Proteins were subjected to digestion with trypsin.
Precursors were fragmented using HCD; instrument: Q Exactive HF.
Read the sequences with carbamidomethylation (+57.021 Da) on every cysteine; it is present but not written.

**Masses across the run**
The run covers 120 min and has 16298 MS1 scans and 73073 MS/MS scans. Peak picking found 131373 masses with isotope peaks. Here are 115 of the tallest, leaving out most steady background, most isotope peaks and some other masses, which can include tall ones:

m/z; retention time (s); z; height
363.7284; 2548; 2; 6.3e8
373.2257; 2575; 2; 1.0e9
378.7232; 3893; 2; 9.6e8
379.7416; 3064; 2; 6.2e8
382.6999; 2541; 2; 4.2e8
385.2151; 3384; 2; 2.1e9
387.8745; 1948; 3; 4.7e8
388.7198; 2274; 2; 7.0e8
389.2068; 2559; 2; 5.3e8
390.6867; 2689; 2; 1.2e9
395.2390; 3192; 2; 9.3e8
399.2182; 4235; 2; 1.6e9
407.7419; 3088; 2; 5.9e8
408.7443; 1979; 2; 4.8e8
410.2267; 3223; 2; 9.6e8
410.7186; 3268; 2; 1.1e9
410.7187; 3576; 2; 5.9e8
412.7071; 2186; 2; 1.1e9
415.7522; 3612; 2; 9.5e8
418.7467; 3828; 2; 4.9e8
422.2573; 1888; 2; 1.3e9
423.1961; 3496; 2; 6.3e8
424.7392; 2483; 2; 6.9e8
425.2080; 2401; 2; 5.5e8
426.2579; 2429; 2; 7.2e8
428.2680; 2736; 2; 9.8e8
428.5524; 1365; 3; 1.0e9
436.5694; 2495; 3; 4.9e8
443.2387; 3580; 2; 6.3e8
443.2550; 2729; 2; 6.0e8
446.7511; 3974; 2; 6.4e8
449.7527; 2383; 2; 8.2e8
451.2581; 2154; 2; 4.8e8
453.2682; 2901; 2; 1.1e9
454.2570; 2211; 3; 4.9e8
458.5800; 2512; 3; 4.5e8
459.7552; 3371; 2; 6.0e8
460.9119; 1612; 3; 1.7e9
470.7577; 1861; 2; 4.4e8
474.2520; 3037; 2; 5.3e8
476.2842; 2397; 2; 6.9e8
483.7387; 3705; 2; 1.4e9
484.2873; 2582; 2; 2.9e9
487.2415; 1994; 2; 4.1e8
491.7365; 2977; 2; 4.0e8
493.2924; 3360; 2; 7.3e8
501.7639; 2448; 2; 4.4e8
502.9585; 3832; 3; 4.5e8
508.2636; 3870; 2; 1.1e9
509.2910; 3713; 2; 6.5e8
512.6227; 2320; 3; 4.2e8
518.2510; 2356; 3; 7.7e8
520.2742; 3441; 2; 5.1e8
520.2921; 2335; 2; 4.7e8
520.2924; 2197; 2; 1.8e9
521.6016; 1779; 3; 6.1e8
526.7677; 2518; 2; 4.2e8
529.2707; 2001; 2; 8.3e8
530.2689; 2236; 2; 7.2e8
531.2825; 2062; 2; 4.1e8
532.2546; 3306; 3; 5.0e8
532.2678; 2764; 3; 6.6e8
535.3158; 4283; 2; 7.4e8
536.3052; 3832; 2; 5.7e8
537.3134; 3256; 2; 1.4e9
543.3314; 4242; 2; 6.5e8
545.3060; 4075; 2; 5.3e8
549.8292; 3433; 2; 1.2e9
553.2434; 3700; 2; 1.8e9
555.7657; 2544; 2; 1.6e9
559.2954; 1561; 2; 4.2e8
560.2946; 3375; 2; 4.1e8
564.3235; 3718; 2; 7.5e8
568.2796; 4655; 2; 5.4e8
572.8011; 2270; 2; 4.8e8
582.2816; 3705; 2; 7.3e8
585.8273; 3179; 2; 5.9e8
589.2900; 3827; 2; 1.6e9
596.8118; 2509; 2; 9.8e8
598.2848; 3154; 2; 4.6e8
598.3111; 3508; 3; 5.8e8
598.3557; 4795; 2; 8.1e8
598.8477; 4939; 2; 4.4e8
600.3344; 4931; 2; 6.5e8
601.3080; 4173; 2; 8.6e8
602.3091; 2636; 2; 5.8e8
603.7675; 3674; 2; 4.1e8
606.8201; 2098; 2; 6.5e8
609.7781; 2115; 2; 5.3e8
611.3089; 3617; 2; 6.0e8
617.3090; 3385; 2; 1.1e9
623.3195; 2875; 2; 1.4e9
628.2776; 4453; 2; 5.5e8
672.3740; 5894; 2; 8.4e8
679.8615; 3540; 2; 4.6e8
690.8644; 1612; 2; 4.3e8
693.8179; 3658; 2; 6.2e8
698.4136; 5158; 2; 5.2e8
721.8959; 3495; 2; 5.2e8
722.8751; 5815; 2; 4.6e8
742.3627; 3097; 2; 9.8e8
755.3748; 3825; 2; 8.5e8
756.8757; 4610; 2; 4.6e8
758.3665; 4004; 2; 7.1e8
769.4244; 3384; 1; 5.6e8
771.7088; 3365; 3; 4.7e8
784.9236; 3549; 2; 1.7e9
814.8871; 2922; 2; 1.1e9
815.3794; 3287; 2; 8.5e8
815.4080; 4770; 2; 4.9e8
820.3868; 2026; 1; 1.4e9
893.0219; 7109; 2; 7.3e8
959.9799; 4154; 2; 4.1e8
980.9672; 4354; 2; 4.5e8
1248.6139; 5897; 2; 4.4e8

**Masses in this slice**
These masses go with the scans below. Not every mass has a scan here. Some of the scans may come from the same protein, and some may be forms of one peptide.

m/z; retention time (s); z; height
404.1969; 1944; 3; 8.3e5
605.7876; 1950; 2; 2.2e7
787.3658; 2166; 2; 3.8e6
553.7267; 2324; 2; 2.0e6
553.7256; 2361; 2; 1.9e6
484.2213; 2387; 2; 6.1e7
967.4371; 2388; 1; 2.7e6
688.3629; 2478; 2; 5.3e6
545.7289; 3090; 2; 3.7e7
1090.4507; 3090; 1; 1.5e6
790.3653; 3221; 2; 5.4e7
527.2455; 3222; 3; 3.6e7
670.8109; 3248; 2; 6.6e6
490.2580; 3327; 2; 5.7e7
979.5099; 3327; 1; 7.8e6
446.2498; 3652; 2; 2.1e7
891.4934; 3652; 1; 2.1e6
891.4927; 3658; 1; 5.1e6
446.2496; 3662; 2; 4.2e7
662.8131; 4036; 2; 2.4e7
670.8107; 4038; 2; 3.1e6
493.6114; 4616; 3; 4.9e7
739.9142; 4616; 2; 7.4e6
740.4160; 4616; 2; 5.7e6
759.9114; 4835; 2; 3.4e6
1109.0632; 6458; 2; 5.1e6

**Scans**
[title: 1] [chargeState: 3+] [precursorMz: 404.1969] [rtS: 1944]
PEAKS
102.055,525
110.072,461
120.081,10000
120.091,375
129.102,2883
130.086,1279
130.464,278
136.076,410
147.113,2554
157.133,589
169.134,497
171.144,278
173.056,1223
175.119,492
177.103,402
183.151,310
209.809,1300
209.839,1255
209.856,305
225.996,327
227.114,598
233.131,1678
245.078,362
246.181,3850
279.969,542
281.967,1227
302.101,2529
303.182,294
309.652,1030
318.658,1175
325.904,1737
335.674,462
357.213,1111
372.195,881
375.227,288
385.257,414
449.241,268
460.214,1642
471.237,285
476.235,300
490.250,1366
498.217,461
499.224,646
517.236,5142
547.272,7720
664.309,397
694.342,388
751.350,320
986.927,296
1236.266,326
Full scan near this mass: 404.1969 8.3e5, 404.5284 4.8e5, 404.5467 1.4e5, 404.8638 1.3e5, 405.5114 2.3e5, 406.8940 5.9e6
Suggested sequence: SRSEGFGDEVK (0.90)
Peak labels: y1 147.113 | y2 246.181 | y3 375.227 | y4 490.250 | y5 547.272 | y6 694.342 | y7 751.350 | b4 460.214 | b5 517.236 | b6 664.309 | y1-H2O 129.102 | y1-NH3 130.086 | y3-H2O 357.213 | b2-NH3 227.114 | b5-H2O 499.224 | a3 303.182 | internal GD 173.056 | internal DE 245.078 | internal GDE 302.101 | imm(E) 102.055 | imm(F) 120.081

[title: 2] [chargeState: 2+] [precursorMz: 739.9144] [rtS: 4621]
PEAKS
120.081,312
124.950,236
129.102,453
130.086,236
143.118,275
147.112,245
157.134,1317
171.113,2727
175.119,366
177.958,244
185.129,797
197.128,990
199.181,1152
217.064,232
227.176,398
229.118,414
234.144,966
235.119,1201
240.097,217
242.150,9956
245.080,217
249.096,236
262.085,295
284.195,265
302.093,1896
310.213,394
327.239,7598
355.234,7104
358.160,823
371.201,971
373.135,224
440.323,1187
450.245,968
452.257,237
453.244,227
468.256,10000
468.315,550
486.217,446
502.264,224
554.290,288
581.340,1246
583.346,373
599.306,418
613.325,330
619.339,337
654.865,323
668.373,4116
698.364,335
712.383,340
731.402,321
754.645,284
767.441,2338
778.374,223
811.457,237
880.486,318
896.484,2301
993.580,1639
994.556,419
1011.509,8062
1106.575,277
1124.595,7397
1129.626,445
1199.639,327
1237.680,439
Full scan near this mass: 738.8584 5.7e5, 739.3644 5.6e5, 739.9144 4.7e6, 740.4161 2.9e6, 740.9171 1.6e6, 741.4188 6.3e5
Suggested sequence: LGAIIDEVSLPHSK (0.99)
Peak labels: y1 147.112 | y2 234.144 | y3 371.201 | y4 468.256 | y5 581.340 | y6 668.373 | y7 767.441 | y8 896.484 | y9 1011.509 | y10 1124.595 | y11 1237.680 | y11^2 619.339 | y12^2 654.865 | b2 171.113 | b3 242.150 | b4 355.234 | b5 468.315 | b6 583.346 | b7 712.383 | b8 811.457 | y1-H2O 129.102 | y1-NH3 130.086 | y4-H2O 450.245 | y10-H2O 1106.575 | y10-NH3^2 554.290 | b9-H2O 880.486 | a2 143.118 | a4 327.239 | a5 440.323 | prec-NH3^2 731.402 | internal AI-CO 157.134 | internal AI 185.129 | internal II-CO 199.181 | internal II 227.176 | internal ID 229.118 | internal PH 235.119 | internal IDE 358.160

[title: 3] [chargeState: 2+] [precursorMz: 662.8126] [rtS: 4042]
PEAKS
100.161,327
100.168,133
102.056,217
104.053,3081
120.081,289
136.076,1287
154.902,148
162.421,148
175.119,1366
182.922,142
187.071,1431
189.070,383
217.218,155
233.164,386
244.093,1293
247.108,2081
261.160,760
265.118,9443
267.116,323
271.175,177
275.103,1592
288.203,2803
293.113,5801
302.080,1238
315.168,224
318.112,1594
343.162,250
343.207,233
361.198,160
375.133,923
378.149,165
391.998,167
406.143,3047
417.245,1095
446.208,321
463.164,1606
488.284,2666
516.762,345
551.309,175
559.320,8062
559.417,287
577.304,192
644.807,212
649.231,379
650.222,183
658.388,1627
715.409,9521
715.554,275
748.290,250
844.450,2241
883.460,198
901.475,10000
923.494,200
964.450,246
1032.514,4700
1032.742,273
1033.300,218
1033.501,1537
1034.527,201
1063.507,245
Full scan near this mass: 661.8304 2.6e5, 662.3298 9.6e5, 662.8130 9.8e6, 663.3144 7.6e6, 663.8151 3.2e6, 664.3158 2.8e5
Suggested sequence: EYMGEGVAAEIR (0.99)
Peak labels: y1 175.119 | y2 288.203 | y3 417.245 | y4 488.284 | y5 559.320 | y6 658.388 | y7 715.409 | y8 844.450 | y9 901.475 | y10 1032.514 | y10^2 516.762 | b2 293.113 | y2-NH3 271.175 | y9-H2O 883.460 | b2-H2O 275.103 | b3-H2O 406.143 | b4-H2O 463.164 | b6-H2O 649.231 | b7-H2O 748.290 | a1 102.056 | a2 265.118 | internal GE 187.071 | internal MG 189.070 | internal GEG 244.093 | internal MGE 318.112 | internal GEGV 343.162 | internal MGEG 375.133 | imm(M) 104.053 | imm(Y) 136.076

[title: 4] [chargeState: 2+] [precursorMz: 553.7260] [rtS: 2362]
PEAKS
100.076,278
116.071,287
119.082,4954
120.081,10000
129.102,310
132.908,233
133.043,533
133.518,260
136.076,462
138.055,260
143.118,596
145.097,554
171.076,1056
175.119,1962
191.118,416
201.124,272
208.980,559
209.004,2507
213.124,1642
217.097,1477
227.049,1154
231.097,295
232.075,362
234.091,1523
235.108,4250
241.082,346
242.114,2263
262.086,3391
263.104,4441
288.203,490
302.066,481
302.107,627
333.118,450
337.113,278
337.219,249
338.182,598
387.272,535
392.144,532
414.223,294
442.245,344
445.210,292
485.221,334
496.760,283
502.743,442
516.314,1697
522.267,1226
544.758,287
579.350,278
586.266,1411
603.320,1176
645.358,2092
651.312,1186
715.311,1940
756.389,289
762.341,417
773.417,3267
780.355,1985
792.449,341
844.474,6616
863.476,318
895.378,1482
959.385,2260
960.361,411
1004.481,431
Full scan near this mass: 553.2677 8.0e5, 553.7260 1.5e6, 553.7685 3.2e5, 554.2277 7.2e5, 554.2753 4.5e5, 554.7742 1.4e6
Suggested sequence: FDEETM[Oxidation]YR (0.99)
Peak labels: y1 175.119 | y2 338.182 | y3 485.221 | y4 586.266 | y5 715.311 | y7 959.385 | b2 263.104 | b3 392.144 | y4-CH4SO 522.267 | y5-CH4SO 651.312 | y6-CH4SO 780.355 | y7-CH4SO 895.378 | a2 235.108 | imm(F) 120.081 | imm(Y) 136.076

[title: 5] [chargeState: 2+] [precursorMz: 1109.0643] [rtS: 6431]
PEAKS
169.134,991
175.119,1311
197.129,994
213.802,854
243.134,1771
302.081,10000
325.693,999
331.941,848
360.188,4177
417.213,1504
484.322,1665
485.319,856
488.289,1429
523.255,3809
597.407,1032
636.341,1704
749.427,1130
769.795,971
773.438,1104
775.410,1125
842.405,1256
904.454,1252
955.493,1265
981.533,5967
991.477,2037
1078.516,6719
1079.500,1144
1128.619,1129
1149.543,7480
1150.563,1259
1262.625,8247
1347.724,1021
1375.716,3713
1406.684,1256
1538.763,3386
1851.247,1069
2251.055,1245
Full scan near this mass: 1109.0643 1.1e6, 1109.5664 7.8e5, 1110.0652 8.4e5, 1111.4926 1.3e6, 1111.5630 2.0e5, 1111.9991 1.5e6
Suggested sequence: YGVPVYYIIASSEASSNLQR (0.99)
Peak labels: y1 175.119 | y7 775.410 | y8 904.454 | y9 991.477 | y10 1078.516 | y11 1149.543 | y12 1262.625 | y13 1375.716 | y14 1538.763 | b4 417.213 | b7 842.405 | b8 955.493 | internal VP-CO 169.134 | internal VP 197.129 | internal PVY 360.188 | internal PVYY 523.255 | internal PVYYI 636.341 | internal PVYYII 749.427

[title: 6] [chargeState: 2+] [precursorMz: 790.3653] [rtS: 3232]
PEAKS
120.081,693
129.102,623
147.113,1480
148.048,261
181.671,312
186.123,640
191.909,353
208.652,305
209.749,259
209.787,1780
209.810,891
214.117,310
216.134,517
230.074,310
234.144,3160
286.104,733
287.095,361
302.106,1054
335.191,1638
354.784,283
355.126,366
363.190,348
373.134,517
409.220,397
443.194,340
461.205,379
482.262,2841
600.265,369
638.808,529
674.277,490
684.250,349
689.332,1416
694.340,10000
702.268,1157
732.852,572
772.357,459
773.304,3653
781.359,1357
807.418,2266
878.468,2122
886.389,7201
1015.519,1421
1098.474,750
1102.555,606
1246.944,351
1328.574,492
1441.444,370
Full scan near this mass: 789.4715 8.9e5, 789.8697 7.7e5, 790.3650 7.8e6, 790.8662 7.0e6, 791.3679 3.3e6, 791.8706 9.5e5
Suggested sequence: DSTSSSHAIPDFTSK (0.99)
Peak labels: y1 147.113 | y2 234.144 | y3 335.191 | y4 482.262 | y6 694.340 | y7 807.418 | y8 878.468 | y9 1015.519 | y10 1102.555 | y12^2 638.808 | y13^2 689.332 | y14^2 732.852 | b7 702.268 | b8 773.304 | b9 886.389 | b11 1098.474 | y1-H2O 129.102 | y2-H2O 216.134 | b3-H2O 286.104 | b4-H2O 373.134 | b7-H2O 684.250 | b13-H2O 1328.574 | a7 674.277 | prec-H2O^2 781.359 | internal SHAI 409.220 | internal PDFT 461.205 | imm(F) 120.081

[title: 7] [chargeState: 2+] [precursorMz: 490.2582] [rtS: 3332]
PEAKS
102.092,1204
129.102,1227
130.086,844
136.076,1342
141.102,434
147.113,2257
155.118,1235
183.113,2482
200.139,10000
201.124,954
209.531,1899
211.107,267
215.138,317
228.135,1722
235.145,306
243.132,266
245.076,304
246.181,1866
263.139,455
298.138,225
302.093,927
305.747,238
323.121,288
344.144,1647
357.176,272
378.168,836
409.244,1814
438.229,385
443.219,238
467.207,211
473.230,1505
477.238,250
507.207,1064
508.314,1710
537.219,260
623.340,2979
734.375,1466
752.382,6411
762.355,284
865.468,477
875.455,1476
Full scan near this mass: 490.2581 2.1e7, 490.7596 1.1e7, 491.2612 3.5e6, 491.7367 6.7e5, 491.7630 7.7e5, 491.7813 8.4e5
Suggested sequence: NLEDVYVK (0.99)
Peak labels: y1 147.113 | y2 246.181 | y3 409.244 | y4 508.314 | y5 623.340 | y6 752.382 | y7 865.468 | b2 228.135 | b3 357.176 | y1-H2O 129.102 | y1-NH3 130.086 | y6-H2O 734.375 | b2-NH3 211.107 | a2 200.139 | internal VY-CO 235.145 | internal ED 245.076 | internal VY 263.139 | internal EDV 344.144 | internal DVY 378.168 | internal DVYV 477.238 | internal EDVY 507.207 | imm(Y) 136.076

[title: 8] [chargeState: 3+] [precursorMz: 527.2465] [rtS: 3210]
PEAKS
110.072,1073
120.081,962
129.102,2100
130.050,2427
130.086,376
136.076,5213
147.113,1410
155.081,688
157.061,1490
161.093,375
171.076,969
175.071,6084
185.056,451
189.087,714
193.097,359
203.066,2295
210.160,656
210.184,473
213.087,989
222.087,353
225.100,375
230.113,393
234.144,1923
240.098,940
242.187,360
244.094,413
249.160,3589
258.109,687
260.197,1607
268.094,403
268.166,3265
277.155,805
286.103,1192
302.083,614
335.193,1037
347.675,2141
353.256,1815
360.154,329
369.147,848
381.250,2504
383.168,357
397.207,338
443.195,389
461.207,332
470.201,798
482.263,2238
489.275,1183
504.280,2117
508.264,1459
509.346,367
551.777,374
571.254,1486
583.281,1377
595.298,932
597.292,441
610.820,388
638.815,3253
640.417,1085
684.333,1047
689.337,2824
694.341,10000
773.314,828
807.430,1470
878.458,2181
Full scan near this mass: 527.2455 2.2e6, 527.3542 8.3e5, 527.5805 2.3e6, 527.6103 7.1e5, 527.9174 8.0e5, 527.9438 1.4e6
Same neutral mass as scan 6, at another charge and at about the same time. The peaks in common include that scan's y2, y3, y4, y6, y7, y8, y12^2 and y13^2.
Suggested sequence: DSTSSSHAIPDFTSK (0.99)
Peak labels: y1 147.113 | y2 234.144 | y3 335.193 | y4 482.263 | y5 597.292 | y6 694.341 | y6^2 347.675 | y7 807.430 | y8 878.458 | y9^2 508.264 | y10^2 551.777 | y11^2 595.298 | y12^2 638.815 | y13^2 689.337 | b2 203.066 | b8 773.314 | y1-H2O 129.102 | y1-NH3 130.086 | b2-H2O 185.056 | b3-H2O 286.103 | a2 175.071 | internal ST-CO 161.093 | internal ST-H2O 171.076 | internal ST 189.087 | internal PD 213.087 | internal SH 225.100 | internal PDF 360.154 | internal SSHA 383.168 | internal AIPD 397.207 | internal PDFT 461.207 | imm(H) 110.072 | imm(F) 120.081

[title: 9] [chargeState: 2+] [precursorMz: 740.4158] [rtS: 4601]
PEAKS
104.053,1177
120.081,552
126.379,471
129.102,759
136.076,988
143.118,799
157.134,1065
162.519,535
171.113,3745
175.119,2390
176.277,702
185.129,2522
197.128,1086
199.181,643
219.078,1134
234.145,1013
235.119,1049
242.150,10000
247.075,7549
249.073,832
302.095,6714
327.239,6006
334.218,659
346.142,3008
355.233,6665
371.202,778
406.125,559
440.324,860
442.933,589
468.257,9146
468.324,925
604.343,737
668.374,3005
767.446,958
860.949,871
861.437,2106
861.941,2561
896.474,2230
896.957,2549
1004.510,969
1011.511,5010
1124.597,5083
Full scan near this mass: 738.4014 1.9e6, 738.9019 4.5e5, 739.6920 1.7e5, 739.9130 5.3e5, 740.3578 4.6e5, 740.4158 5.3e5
Suggested sequence: LGAIIDEVSLPHSK with an M+1 precursor (0.99)
Peak labels: y2 234.145 | y3 371.202 | y4 468.257 | y6 668.374 | y7 767.446 | y8 896.474 | y9 1011.511 | y10 1124.597 | b2 171.113 | b3 242.150 | b4 355.233 | b5 468.324 | y1-H2O 129.102 | a2 143.118 | a4 327.239 | a5 440.324 | internal AI-CO 157.134 | internal AI 185.129 | internal PH 235.119

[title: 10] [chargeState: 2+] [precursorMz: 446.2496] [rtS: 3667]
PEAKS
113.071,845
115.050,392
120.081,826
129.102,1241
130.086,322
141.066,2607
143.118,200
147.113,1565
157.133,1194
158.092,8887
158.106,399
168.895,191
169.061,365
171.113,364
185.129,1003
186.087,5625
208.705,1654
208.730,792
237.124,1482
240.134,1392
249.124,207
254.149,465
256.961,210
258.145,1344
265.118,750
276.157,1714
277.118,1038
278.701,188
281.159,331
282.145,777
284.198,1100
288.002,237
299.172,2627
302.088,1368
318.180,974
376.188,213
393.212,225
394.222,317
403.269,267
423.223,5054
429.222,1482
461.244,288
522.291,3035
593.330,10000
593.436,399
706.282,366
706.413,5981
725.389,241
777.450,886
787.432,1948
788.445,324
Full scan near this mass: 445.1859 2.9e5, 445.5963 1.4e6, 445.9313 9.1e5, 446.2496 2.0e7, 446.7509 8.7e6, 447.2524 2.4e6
Suggested sequence: NAIAVFEK (0.99)
Peak labels: y1 147.113 | y2 276.157 | y3 423.223 | y4 522.291 | y5 593.330 | y6 706.413 | y7 777.450 | b2 186.087 | b3 299.172 | y1-H2O 129.102 | y1-NH3 130.086 | y2-H2O 258.145 | b2-NH3 169.061 | b3-H2O 281.159 | b3-NH3 282.145 | a2 158.092 | internal AV-CO 143.118 | internal AI-CO 157.133 | internal AV 171.113 | internal AI 185.129 | internal FE-CO 249.124 | internal FE 277.118 | internal IAV 284.198 | internal AVF 318.180 | internal VFE 376.188 | imm(F) 120.081

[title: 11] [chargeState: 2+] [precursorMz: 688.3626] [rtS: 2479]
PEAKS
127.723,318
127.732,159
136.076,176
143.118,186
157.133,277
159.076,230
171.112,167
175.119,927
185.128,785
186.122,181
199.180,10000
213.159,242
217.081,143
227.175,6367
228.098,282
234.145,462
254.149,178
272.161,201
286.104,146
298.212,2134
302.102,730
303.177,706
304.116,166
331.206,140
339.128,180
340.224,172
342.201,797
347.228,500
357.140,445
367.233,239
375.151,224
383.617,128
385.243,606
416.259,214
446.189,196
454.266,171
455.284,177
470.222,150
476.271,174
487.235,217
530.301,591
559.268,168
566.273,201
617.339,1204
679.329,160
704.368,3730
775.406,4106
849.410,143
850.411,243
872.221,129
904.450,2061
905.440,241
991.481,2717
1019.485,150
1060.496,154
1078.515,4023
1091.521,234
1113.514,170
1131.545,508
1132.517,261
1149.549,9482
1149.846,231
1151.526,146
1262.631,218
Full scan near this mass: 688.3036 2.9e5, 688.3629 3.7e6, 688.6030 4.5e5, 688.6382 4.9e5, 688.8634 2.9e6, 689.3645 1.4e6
Compared with scan 5, this peptide measures about 841.40 Da lighter. Recurring here: scan 5's y1, y7, y8, y9, y10, y11 and y12.
Suggested sequence: IIASSEASSNLQR (0.99)
Peak labels: y1 175.119 | y2 303.177 | y3 416.259 | y4 530.301 | y5 617.339 | y6 704.368 | y7 775.406 | y8 904.450 | y9 991.481 | y10 1078.515 | y11 1149.549 | y12 1262.631 | b2 227.175 | b3 298.212 | b4 385.243 | y9-H2O^2 487.235 | y10-H2O 1060.496 | y11-H2O 1131.545 | y11-NH3 1132.517 | y11-H2O^2 566.273 | b4-H2O 367.233 | b5-H2O 454.266 | a2 199.180 | internal IA-CO 157.133 | internal AS 159.076 | internal IA 185.128 | internal SE 217.081 | internal IAS-H2O 254.149 | internal IAS 272.161 | internal SSE-H2O 286.104 | internal SSE 304.116 | internal ASSE 375.151

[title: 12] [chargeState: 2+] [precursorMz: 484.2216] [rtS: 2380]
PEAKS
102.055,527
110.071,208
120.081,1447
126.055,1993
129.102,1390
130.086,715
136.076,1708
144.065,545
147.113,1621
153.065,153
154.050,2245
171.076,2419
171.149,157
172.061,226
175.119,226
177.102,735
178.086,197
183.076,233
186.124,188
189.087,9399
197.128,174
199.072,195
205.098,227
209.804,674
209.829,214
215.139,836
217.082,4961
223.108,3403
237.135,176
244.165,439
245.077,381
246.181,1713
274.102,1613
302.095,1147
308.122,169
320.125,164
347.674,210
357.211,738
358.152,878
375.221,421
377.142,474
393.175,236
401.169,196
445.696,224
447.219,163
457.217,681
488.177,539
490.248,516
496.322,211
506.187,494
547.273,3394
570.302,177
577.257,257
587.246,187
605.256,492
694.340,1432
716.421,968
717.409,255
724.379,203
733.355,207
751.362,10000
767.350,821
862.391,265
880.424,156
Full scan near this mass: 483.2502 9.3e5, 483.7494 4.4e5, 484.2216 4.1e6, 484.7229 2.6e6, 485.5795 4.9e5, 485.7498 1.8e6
Against scan 1, the neutral mass is about 243.14 Da lighter. Recurring here: that scan's y1, y2, y3, y4, y5, y6 and y7. Moved by the same mass: scan 1's b5 to 274.102 (b3 here).
Suggested sequence: SEGFGDEVK (0.99)
Peak labels: y1 147.113 | y2 246.181 | y3 375.221 | y4 490.248 | y5 547.273 | y6 694.340 | y6^2 347.674 | y7 751.362 | b2 217.082 | b3 274.102 | y1-H2O 129.102 | y1-NH3 130.086 | y3-H2O 357.211 | y7-H2O 733.355 | y8-H2O 862.391 | b2-H2O 199.072 | a2 189.087 | internal GF-CO 177.102 | internal GF 205.098 | internal DE 245.077 | internal FGD 320.125 | internal GFGD 377.142 | internal GDEV 401.169 | imm(E) 102.055 | imm(F) 120.081

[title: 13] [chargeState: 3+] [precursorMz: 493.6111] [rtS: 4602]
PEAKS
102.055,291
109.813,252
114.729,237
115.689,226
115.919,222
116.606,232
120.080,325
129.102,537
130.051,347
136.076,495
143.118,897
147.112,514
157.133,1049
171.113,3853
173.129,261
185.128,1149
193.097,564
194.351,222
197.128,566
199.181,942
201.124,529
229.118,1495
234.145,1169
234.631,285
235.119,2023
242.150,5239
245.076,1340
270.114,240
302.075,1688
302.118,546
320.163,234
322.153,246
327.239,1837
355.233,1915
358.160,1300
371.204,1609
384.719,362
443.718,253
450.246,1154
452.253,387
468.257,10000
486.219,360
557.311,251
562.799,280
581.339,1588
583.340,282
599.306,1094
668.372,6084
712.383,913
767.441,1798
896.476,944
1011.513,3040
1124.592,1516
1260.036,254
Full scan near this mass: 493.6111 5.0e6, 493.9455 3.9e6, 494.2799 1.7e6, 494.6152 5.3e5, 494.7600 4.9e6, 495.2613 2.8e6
The same neutral mass as scan 2, in a different charge state and at about the same time. Shared peaks include that scan's y3, y4, y5, y6, y7, y8, y9 and y10.
Suggested sequence: LGAIIDEVSLPHSK (0.99)
Peak labels: y1 147.112 | y2 234.145 | y3 371.204 | y4 468.257 | y4^2 234.631 | y5 581.339 | y6 668.372 | y7 767.441 | y8 896.476 | y9 1011.513 | y10 1124.592 | y10^2 562.799 | b2 171.113 | b3 242.150 | b4 355.233 | b6 583.340 | b7 712.383 | y1-H2O 129.102 | y4-H2O 450.246 | a2 143.118 | a4 327.239 | internal AI-CO 157.133 | internal SL-CO 173.129 | internal AI 185.128 | internal SL 201.124 | internal ID 229.118 | internal PH 235.119 | internal DE 245.076 | internal PHS 322.153 | internal IDE 358.160 | imm(E) 102.055

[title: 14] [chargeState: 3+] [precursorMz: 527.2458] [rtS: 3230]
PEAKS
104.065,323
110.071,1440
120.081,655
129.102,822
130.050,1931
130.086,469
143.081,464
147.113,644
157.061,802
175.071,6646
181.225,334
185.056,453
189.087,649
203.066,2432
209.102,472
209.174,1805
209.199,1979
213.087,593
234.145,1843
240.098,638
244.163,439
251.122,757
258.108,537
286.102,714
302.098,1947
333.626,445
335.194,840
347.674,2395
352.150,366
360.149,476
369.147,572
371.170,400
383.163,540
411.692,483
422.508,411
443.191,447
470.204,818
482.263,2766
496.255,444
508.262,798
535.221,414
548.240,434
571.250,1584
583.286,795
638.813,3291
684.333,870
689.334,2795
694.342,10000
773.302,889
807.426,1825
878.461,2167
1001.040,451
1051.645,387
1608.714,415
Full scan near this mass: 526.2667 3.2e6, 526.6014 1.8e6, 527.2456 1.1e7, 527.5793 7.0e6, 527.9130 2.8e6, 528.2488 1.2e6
The same neutral mass as scan 6, in a different charge state and at about the same time. Shared peaks include scan 6's y2, y3, y4, y6, y7, y8, y12^2 and y13^2.
Suggested sequence: DSTSSSHAIPDFTSK (0.99)
Peak labels: y1 147.113 | y2 234.145 | y3 335.194 | y4 482.263 | y6 694.342 | y6^2 347.674 | y7 807.426 | y8 878.461 | y9^2 508.262 | y12^2 638.813 | y13^2 689.334 | b2 203.066 | b8 773.302 | y1-H2O 129.102 | y1-NH3 130.086 | b2-H2O 185.056 | b3-H2O 286.102 | a2 175.071 | internal ST 189.087 | internal HA 209.102 | internal PD 213.087 | imm(H) 110.071 | imm(F) 120.081

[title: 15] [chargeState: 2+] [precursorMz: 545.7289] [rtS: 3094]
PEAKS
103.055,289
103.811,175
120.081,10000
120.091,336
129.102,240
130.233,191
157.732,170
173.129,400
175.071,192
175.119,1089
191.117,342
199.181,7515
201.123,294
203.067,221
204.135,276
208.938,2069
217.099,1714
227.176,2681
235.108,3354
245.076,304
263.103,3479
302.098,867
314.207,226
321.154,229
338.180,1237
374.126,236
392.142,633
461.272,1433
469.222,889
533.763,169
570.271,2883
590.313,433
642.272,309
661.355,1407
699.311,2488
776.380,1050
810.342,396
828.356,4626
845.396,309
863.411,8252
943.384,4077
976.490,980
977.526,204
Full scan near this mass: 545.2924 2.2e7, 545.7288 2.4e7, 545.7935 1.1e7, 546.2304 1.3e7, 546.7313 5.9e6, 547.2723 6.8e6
Against scan 4, this peptide measures about 15.99 Da lighter. Shared peaks include that scan's b2, b3, y1 and y2. Shifted by that mass: that scan's y3 to 469.222, y4 to 570.271, y5 to 699.311, y7 to 943.384.
Suggested sequence: FDEETMYR (0.99)
Peak labels: y1 175.119 | y2 338.180 | y3 469.222 | y4 570.271 | y5 699.311 | y6 828.356 | y7 943.384 | b2 263.103 | b3 392.142 | y2-NH3 321.154 | y6-H2O 810.342 | a2 235.108 | internal DE 245.076 | imm(F) 120.081
Probably mixed in: LLSDAEGSLGK, 2+, precursor 545.29. Ions: y2 204.135 | b2 227.176 | b3 314.207 | y5 461.272 | y6 590.313 | y7 661.355 | y8 776.380 | y9 863.411 | y10 976.490

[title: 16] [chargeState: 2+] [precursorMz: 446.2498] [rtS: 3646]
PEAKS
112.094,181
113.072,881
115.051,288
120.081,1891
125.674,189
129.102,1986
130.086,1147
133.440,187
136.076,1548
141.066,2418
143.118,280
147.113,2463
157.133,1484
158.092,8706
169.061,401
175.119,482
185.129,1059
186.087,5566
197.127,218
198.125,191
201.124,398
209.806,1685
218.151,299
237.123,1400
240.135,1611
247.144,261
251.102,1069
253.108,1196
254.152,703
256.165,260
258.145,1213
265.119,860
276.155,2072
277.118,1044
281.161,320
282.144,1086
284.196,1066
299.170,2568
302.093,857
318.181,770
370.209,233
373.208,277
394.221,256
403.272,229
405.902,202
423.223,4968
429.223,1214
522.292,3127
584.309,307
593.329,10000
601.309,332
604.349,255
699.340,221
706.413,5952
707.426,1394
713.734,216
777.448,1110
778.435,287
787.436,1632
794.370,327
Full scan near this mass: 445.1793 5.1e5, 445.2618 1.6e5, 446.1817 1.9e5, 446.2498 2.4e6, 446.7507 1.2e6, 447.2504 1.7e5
The same precursor as scan 10 and at about the same time. Recurring here: that scan's b3, y1, y2, y3, y4, y5, y6 and y7.
Suggested sequence: NAIAVFEK (0.99)
Peak labels: y1 147.113 | y2 276.155 | y3 423.223 | y4 522.292 | y5 593.329 | y6 706.413 | y7 777.448 | b2 186.087 | b3 299.170 | b4 370.209 | y1-H2O 129.102 | y1-NH3 130.086 | y2-H2O 258.145 | b2-NH3 169.061 | b3-H2O 281.161 | b3-NH3 282.144 | a2 158.092 | internal AI-CO 157.133 | internal AI 185.129 | internal VF 247.144 | internal AIA 256.165 | internal FE 277.118 | internal IAV 284.196 | internal AVF 318.181 | imm(F) 120.081

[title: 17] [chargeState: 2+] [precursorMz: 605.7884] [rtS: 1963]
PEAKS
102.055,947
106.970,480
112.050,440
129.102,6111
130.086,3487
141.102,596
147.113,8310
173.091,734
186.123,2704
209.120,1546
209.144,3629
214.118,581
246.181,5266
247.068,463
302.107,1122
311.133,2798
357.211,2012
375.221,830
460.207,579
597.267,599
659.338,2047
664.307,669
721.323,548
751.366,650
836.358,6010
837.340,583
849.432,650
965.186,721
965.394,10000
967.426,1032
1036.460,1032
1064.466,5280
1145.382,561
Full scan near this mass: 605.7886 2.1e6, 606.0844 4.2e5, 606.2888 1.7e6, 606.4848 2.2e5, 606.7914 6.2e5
The same neutral mass as scan 1, in a different charge state and at about the same time. Shared peaks include scan 1's b4, b6, y1, y2, y3 and y7.
Suggested sequence: SRSEGFGDEVK (0.99)
Peak labels: y1 147.113 | y2 246.181 | y3 375.221 | y7 751.366 | y9 967.426 | b4 460.207 | b6 664.307 | b7 721.323 | b8 836.358 | b9 965.394 | b10 1064.466 | y1-H2O 129.102 | y1-NH3 130.086 | y3-H2O 357.211 | prec-NH3^2 597.267 | imm(E) 102.055

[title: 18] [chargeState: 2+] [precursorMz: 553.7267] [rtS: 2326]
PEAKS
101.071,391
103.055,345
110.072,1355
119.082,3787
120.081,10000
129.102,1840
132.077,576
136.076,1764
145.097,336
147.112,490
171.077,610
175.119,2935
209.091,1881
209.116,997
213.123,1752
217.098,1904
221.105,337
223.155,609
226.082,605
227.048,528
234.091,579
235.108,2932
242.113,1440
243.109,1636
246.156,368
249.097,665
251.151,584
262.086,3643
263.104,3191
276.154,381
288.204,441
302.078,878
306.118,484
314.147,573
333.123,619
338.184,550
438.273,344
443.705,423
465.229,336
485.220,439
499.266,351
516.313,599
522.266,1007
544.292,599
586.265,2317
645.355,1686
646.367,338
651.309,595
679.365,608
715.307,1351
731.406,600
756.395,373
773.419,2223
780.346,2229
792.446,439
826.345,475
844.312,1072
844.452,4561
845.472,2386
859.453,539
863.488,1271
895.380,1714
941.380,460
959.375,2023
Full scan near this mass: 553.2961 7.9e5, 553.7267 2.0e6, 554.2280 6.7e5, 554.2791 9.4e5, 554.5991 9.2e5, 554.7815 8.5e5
The same precursor as scan 4. Shared peaks include that scan's b2, y1, y2, y3, y4, y5 and y7.
Suggested sequence: FDEETM[Oxidation]YR (0.99)
Peak labels: y1 175.119 | y2 338.184 | y3 485.220 | y4 586.265 | y5 715.307 | y7 959.375 | b2 263.104 | y4-CH4SO 522.266 | y5-CH4SO 651.309 | y6-H2O 826.345 | y7-CH4SO 895.380 | y7-H2O 941.380 | a2 235.108 | imm(F) 120.081 | imm(Y) 136.076

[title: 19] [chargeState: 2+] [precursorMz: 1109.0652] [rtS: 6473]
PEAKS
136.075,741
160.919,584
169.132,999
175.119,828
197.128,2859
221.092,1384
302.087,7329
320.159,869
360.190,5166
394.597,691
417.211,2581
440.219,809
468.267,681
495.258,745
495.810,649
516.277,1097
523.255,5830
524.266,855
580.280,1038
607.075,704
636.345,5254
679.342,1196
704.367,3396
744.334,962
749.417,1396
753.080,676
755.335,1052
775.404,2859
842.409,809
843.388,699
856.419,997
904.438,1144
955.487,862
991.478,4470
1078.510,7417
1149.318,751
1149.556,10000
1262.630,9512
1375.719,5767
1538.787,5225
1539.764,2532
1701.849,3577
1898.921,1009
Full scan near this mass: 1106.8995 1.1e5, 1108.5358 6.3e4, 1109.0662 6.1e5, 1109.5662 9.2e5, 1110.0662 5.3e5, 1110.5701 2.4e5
Same precursor as scan 5. Recurring here: that scan's y7, y8, y9, y10, y11, y12, y13 and y14.
Suggested sequence: YGVPVYYIIASSEASSNLQR (0.99)
Peak labels: y1 175.119 | y6 704.367 | y7 775.404 | y8 904.438 | y9 991.478 | y10 1078.510 | y11 1149.556 | y12 1262.630 | y13 1375.719 | y14 1538.787 | y15 1701.849 | b2 221.092 | b3 320.159 | b4 417.211 | b5 516.277 | b6 679.342 | b7 842.409 | b8 955.487 | internal VP-CO 169.132 | internal VP 197.128 | internal PVY 360.190 | internal YYI 440.219 | internal PVYY 523.255 | internal PVYYII 749.417 | imm(Y) 136.075

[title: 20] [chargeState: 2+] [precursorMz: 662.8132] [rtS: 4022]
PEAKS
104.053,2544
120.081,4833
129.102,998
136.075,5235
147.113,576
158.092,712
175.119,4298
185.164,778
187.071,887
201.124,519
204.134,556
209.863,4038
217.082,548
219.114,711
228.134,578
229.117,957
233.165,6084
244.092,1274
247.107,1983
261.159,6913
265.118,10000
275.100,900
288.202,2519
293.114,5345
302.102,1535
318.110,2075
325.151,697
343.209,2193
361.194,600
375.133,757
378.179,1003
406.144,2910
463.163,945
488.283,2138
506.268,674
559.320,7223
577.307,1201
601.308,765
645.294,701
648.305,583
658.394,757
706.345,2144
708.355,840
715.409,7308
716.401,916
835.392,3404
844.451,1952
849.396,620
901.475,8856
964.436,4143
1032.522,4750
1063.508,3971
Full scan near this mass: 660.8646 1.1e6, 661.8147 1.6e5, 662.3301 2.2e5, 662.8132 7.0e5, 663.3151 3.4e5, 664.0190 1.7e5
Same precursor as scan 3 and at about the same time. Shared peaks include scan 3's y2, y4, y5, y6, y7, y8, y9 and y10.
Suggested sequence: EYMGEGVAAEIR (0.99)
Peak labels: y1 175.119 | y2 288.202 | y4 488.283 | y5 559.320 | y6 658.394 | y7 715.409 | y8 844.451 | y9 901.475 | y10 1032.522 | b2 293.114 | y1-NH3 158.092 | b2-H2O 275.100 | b3-H2O 406.144 | b4-H2O 463.163 | a2 265.118 | internal GE 187.071 | internal GVA 228.134 | internal GEG 244.092 | internal MGE 318.110 | internal MGEG 375.133 | imm(M) 104.053 | imm(Y) 136.075

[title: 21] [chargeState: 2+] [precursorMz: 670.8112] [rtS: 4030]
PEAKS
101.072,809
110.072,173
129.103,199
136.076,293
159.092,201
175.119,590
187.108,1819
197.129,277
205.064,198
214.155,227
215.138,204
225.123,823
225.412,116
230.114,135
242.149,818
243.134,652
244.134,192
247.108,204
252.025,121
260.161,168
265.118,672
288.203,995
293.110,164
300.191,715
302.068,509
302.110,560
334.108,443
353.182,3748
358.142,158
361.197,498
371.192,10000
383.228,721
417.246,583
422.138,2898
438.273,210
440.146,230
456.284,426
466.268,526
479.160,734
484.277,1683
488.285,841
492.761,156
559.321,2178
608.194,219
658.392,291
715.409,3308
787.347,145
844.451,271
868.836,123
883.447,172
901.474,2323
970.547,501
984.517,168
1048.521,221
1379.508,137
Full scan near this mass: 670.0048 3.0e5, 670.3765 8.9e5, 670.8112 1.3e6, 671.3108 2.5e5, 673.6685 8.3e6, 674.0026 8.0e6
Against scan 20, the neutral mass is about 16.00 Da heavier. Recurring here: scan 20's y1, y2, y4, y5, y6, y7, y8 and y9. Moved by the same mass: scan 20's y10 to 1048.521.
Suggested sequence: EYM[Oxidation]GEGVAAEIR (0.99)
Peak labels: y1 175.119 | y2 288.203 | y3 417.246 | y4 488.285 | y5 559.321 | y6 658.392 | y7 715.409 | y8 844.451 | y9 901.474 | y10 1048.521 | b2 293.110 | b3 440.146 | y10-CH4SO 984.517 | b3-H2O 422.138 | b4-H2O 479.160 | a2 265.118 | internal VAA 242.149 | internal M[Oxidation]GE 334.108 | internal VAAE 371.192 | imm(Y) 136.076

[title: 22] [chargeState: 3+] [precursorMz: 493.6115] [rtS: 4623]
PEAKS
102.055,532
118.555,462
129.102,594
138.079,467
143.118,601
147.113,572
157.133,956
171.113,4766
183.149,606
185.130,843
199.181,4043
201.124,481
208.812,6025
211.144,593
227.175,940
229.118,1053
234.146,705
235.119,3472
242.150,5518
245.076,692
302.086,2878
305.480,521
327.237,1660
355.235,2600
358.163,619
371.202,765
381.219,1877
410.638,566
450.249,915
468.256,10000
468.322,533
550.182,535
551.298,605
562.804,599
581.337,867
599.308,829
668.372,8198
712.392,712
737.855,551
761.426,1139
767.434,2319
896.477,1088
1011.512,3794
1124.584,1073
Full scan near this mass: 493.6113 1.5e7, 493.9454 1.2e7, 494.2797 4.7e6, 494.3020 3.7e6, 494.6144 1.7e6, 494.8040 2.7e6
Same precursor as scan 13 and at about the same time. Shared peaks include scan 13's y4, y5, y6, y7, y8, y9, y10 and y10^2.
Suggested sequence: LGAIIDEVSLPHSK (0.99)
Peak labels: y1 147.113 | y2 234.146 | y3 371.202 | y4 468.256 | y5 581.337 | y6 668.372 | y7 767.434 | y8 896.477 | y9 1011.512 | y10 1124.584 | y10^2 562.804 | b2 171.113 | b3 242.150 | b4 355.235 | b5 468.322 | b7 712.392 | y1-H2O 129.102 | y4-H2O 450.249 | a2 143.118 | a4 327.237 | internal AI-CO 157.133 | internal LP-CO 183.149 | internal AI 185.130 | internal II-CO 199.181 | internal SL 201.124 | internal LP 211.144 | internal II 227.175 | internal ID 229.118 | internal PH 235.119 | internal DE 245.076 | internal IDE 358.163 | imm(E) 102.055

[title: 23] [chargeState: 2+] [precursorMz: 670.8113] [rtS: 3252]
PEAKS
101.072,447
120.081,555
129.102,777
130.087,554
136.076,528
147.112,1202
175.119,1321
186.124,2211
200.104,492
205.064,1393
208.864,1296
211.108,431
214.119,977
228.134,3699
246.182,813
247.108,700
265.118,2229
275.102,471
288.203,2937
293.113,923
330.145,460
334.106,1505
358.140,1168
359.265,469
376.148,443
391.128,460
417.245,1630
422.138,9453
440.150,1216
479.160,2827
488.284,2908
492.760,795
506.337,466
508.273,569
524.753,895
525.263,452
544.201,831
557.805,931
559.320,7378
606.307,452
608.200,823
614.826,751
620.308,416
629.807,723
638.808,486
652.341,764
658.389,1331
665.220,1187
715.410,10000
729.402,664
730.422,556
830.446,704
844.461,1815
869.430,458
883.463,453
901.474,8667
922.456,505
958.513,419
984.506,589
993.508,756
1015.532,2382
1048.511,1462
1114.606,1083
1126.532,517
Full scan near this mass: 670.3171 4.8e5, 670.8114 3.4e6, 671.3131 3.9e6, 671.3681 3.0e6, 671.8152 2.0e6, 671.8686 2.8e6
The same precursor as scan 21, but 13 min earlier. The peaks in common include scan 21's y3, y4, y5, y6, y7, y8, y9 and y10.
Suggested sequence: EYM[Oxidation]GEGVAAEIR (0.99)
Peak labels: y1 175.119 | y2 288.203 | y3 417.245 | y4 488.284 | y5 559.320 | y6 658.389 | y7 715.410 | y8 844.461 | y9 901.474 | y10 1048.511 | y10^2 524.753 | b2 293.113 | b3 440.150 | y9-H2O 883.463 | y10-CH4SO 984.506 | y10-CH4SO^2 492.760 | b2-H2O 275.102 | b3-CH4SO 376.148 | b3-H2O 422.138 | b4-H2O 479.160 | b5-H2O 608.200 | b6-H2O 665.220 | a2 265.118 | prec-CH4SO^2 638.808 | internal M[Oxidation]G 205.064 | internal M[Oxidation]GE 334.106 | internal M[Oxidation]GEG 391.128 | imm(Y) 136.076
Probably mixed in: LNVGNNSHFIVK, 2+, precursor 671.37. Ions: y1 147.112 | b2 228.134 | y2 246.182 | y3 359.265 | y4 506.337 | y6 730.422 | y8 958.513 | y9 1015.532 | y10 1114.606

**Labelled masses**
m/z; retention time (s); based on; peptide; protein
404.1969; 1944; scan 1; SRSEGFGDEVK; gatA
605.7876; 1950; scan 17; SRSEGFGDEVK; gatA
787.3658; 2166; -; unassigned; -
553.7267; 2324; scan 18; FDEETM[Oxidation]YR; gatA
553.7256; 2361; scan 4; FDEETM[Oxidation]YR; gatA
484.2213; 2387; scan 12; SEGFGDEVK; gatA
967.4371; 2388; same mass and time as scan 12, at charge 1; SEGFGDEVK; gatA
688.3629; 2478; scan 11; IIASSEASSNLQR; gatA
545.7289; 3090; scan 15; FDEETMYR; gatA
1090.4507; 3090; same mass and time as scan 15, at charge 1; FDEETMYR; gatA
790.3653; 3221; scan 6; DSTSSSHAIPDFTSK; gatA
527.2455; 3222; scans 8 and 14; DSTSSSHAIPDFTSK; gatA
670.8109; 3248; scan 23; EYM[Oxidation]GEGVAAEIR; gatA
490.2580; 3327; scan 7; NLEDVYVK; gatA
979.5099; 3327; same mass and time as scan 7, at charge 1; NLEDVYVK; gatA
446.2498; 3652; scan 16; NAIAVFEK; gatA
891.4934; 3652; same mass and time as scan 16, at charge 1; NAIAVFEK; gatA
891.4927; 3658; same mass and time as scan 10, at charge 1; NAIAVFEK; gatA
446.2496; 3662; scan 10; NAIAVFEK; gatA
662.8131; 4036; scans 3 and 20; EYMGEGVAAEIR; gatA
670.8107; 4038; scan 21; EYM[Oxidation]GEGVAAEIR; gatA
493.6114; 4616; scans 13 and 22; LGAIIDEVSLPHSK; gatA
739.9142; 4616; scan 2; LGAIIDEVSLPHSK; gatA
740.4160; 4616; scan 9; LGAIIDEVSLPHSK with an M+1 precursor; gatA
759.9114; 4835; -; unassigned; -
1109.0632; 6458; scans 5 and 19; YGVPVYYIIASSEASSNLQR; gatA

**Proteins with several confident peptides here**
- Scans 1, 2, 3, 4, 5, 6, 7, 8, 9, 10, 11, 12, 13, 14, 15, 16, 17, 18, 19, 20, 21, 22 and 23: 10 peptides of Glutamyl-tRNA(Gln) amidotransferase subunit A (gatA, A0A3Q8C8M1, Liquorilactobacillus hordei). These scans cover residues 235-249, 264-275, 280-321, 336-354 and 458-465 of its 487 residues.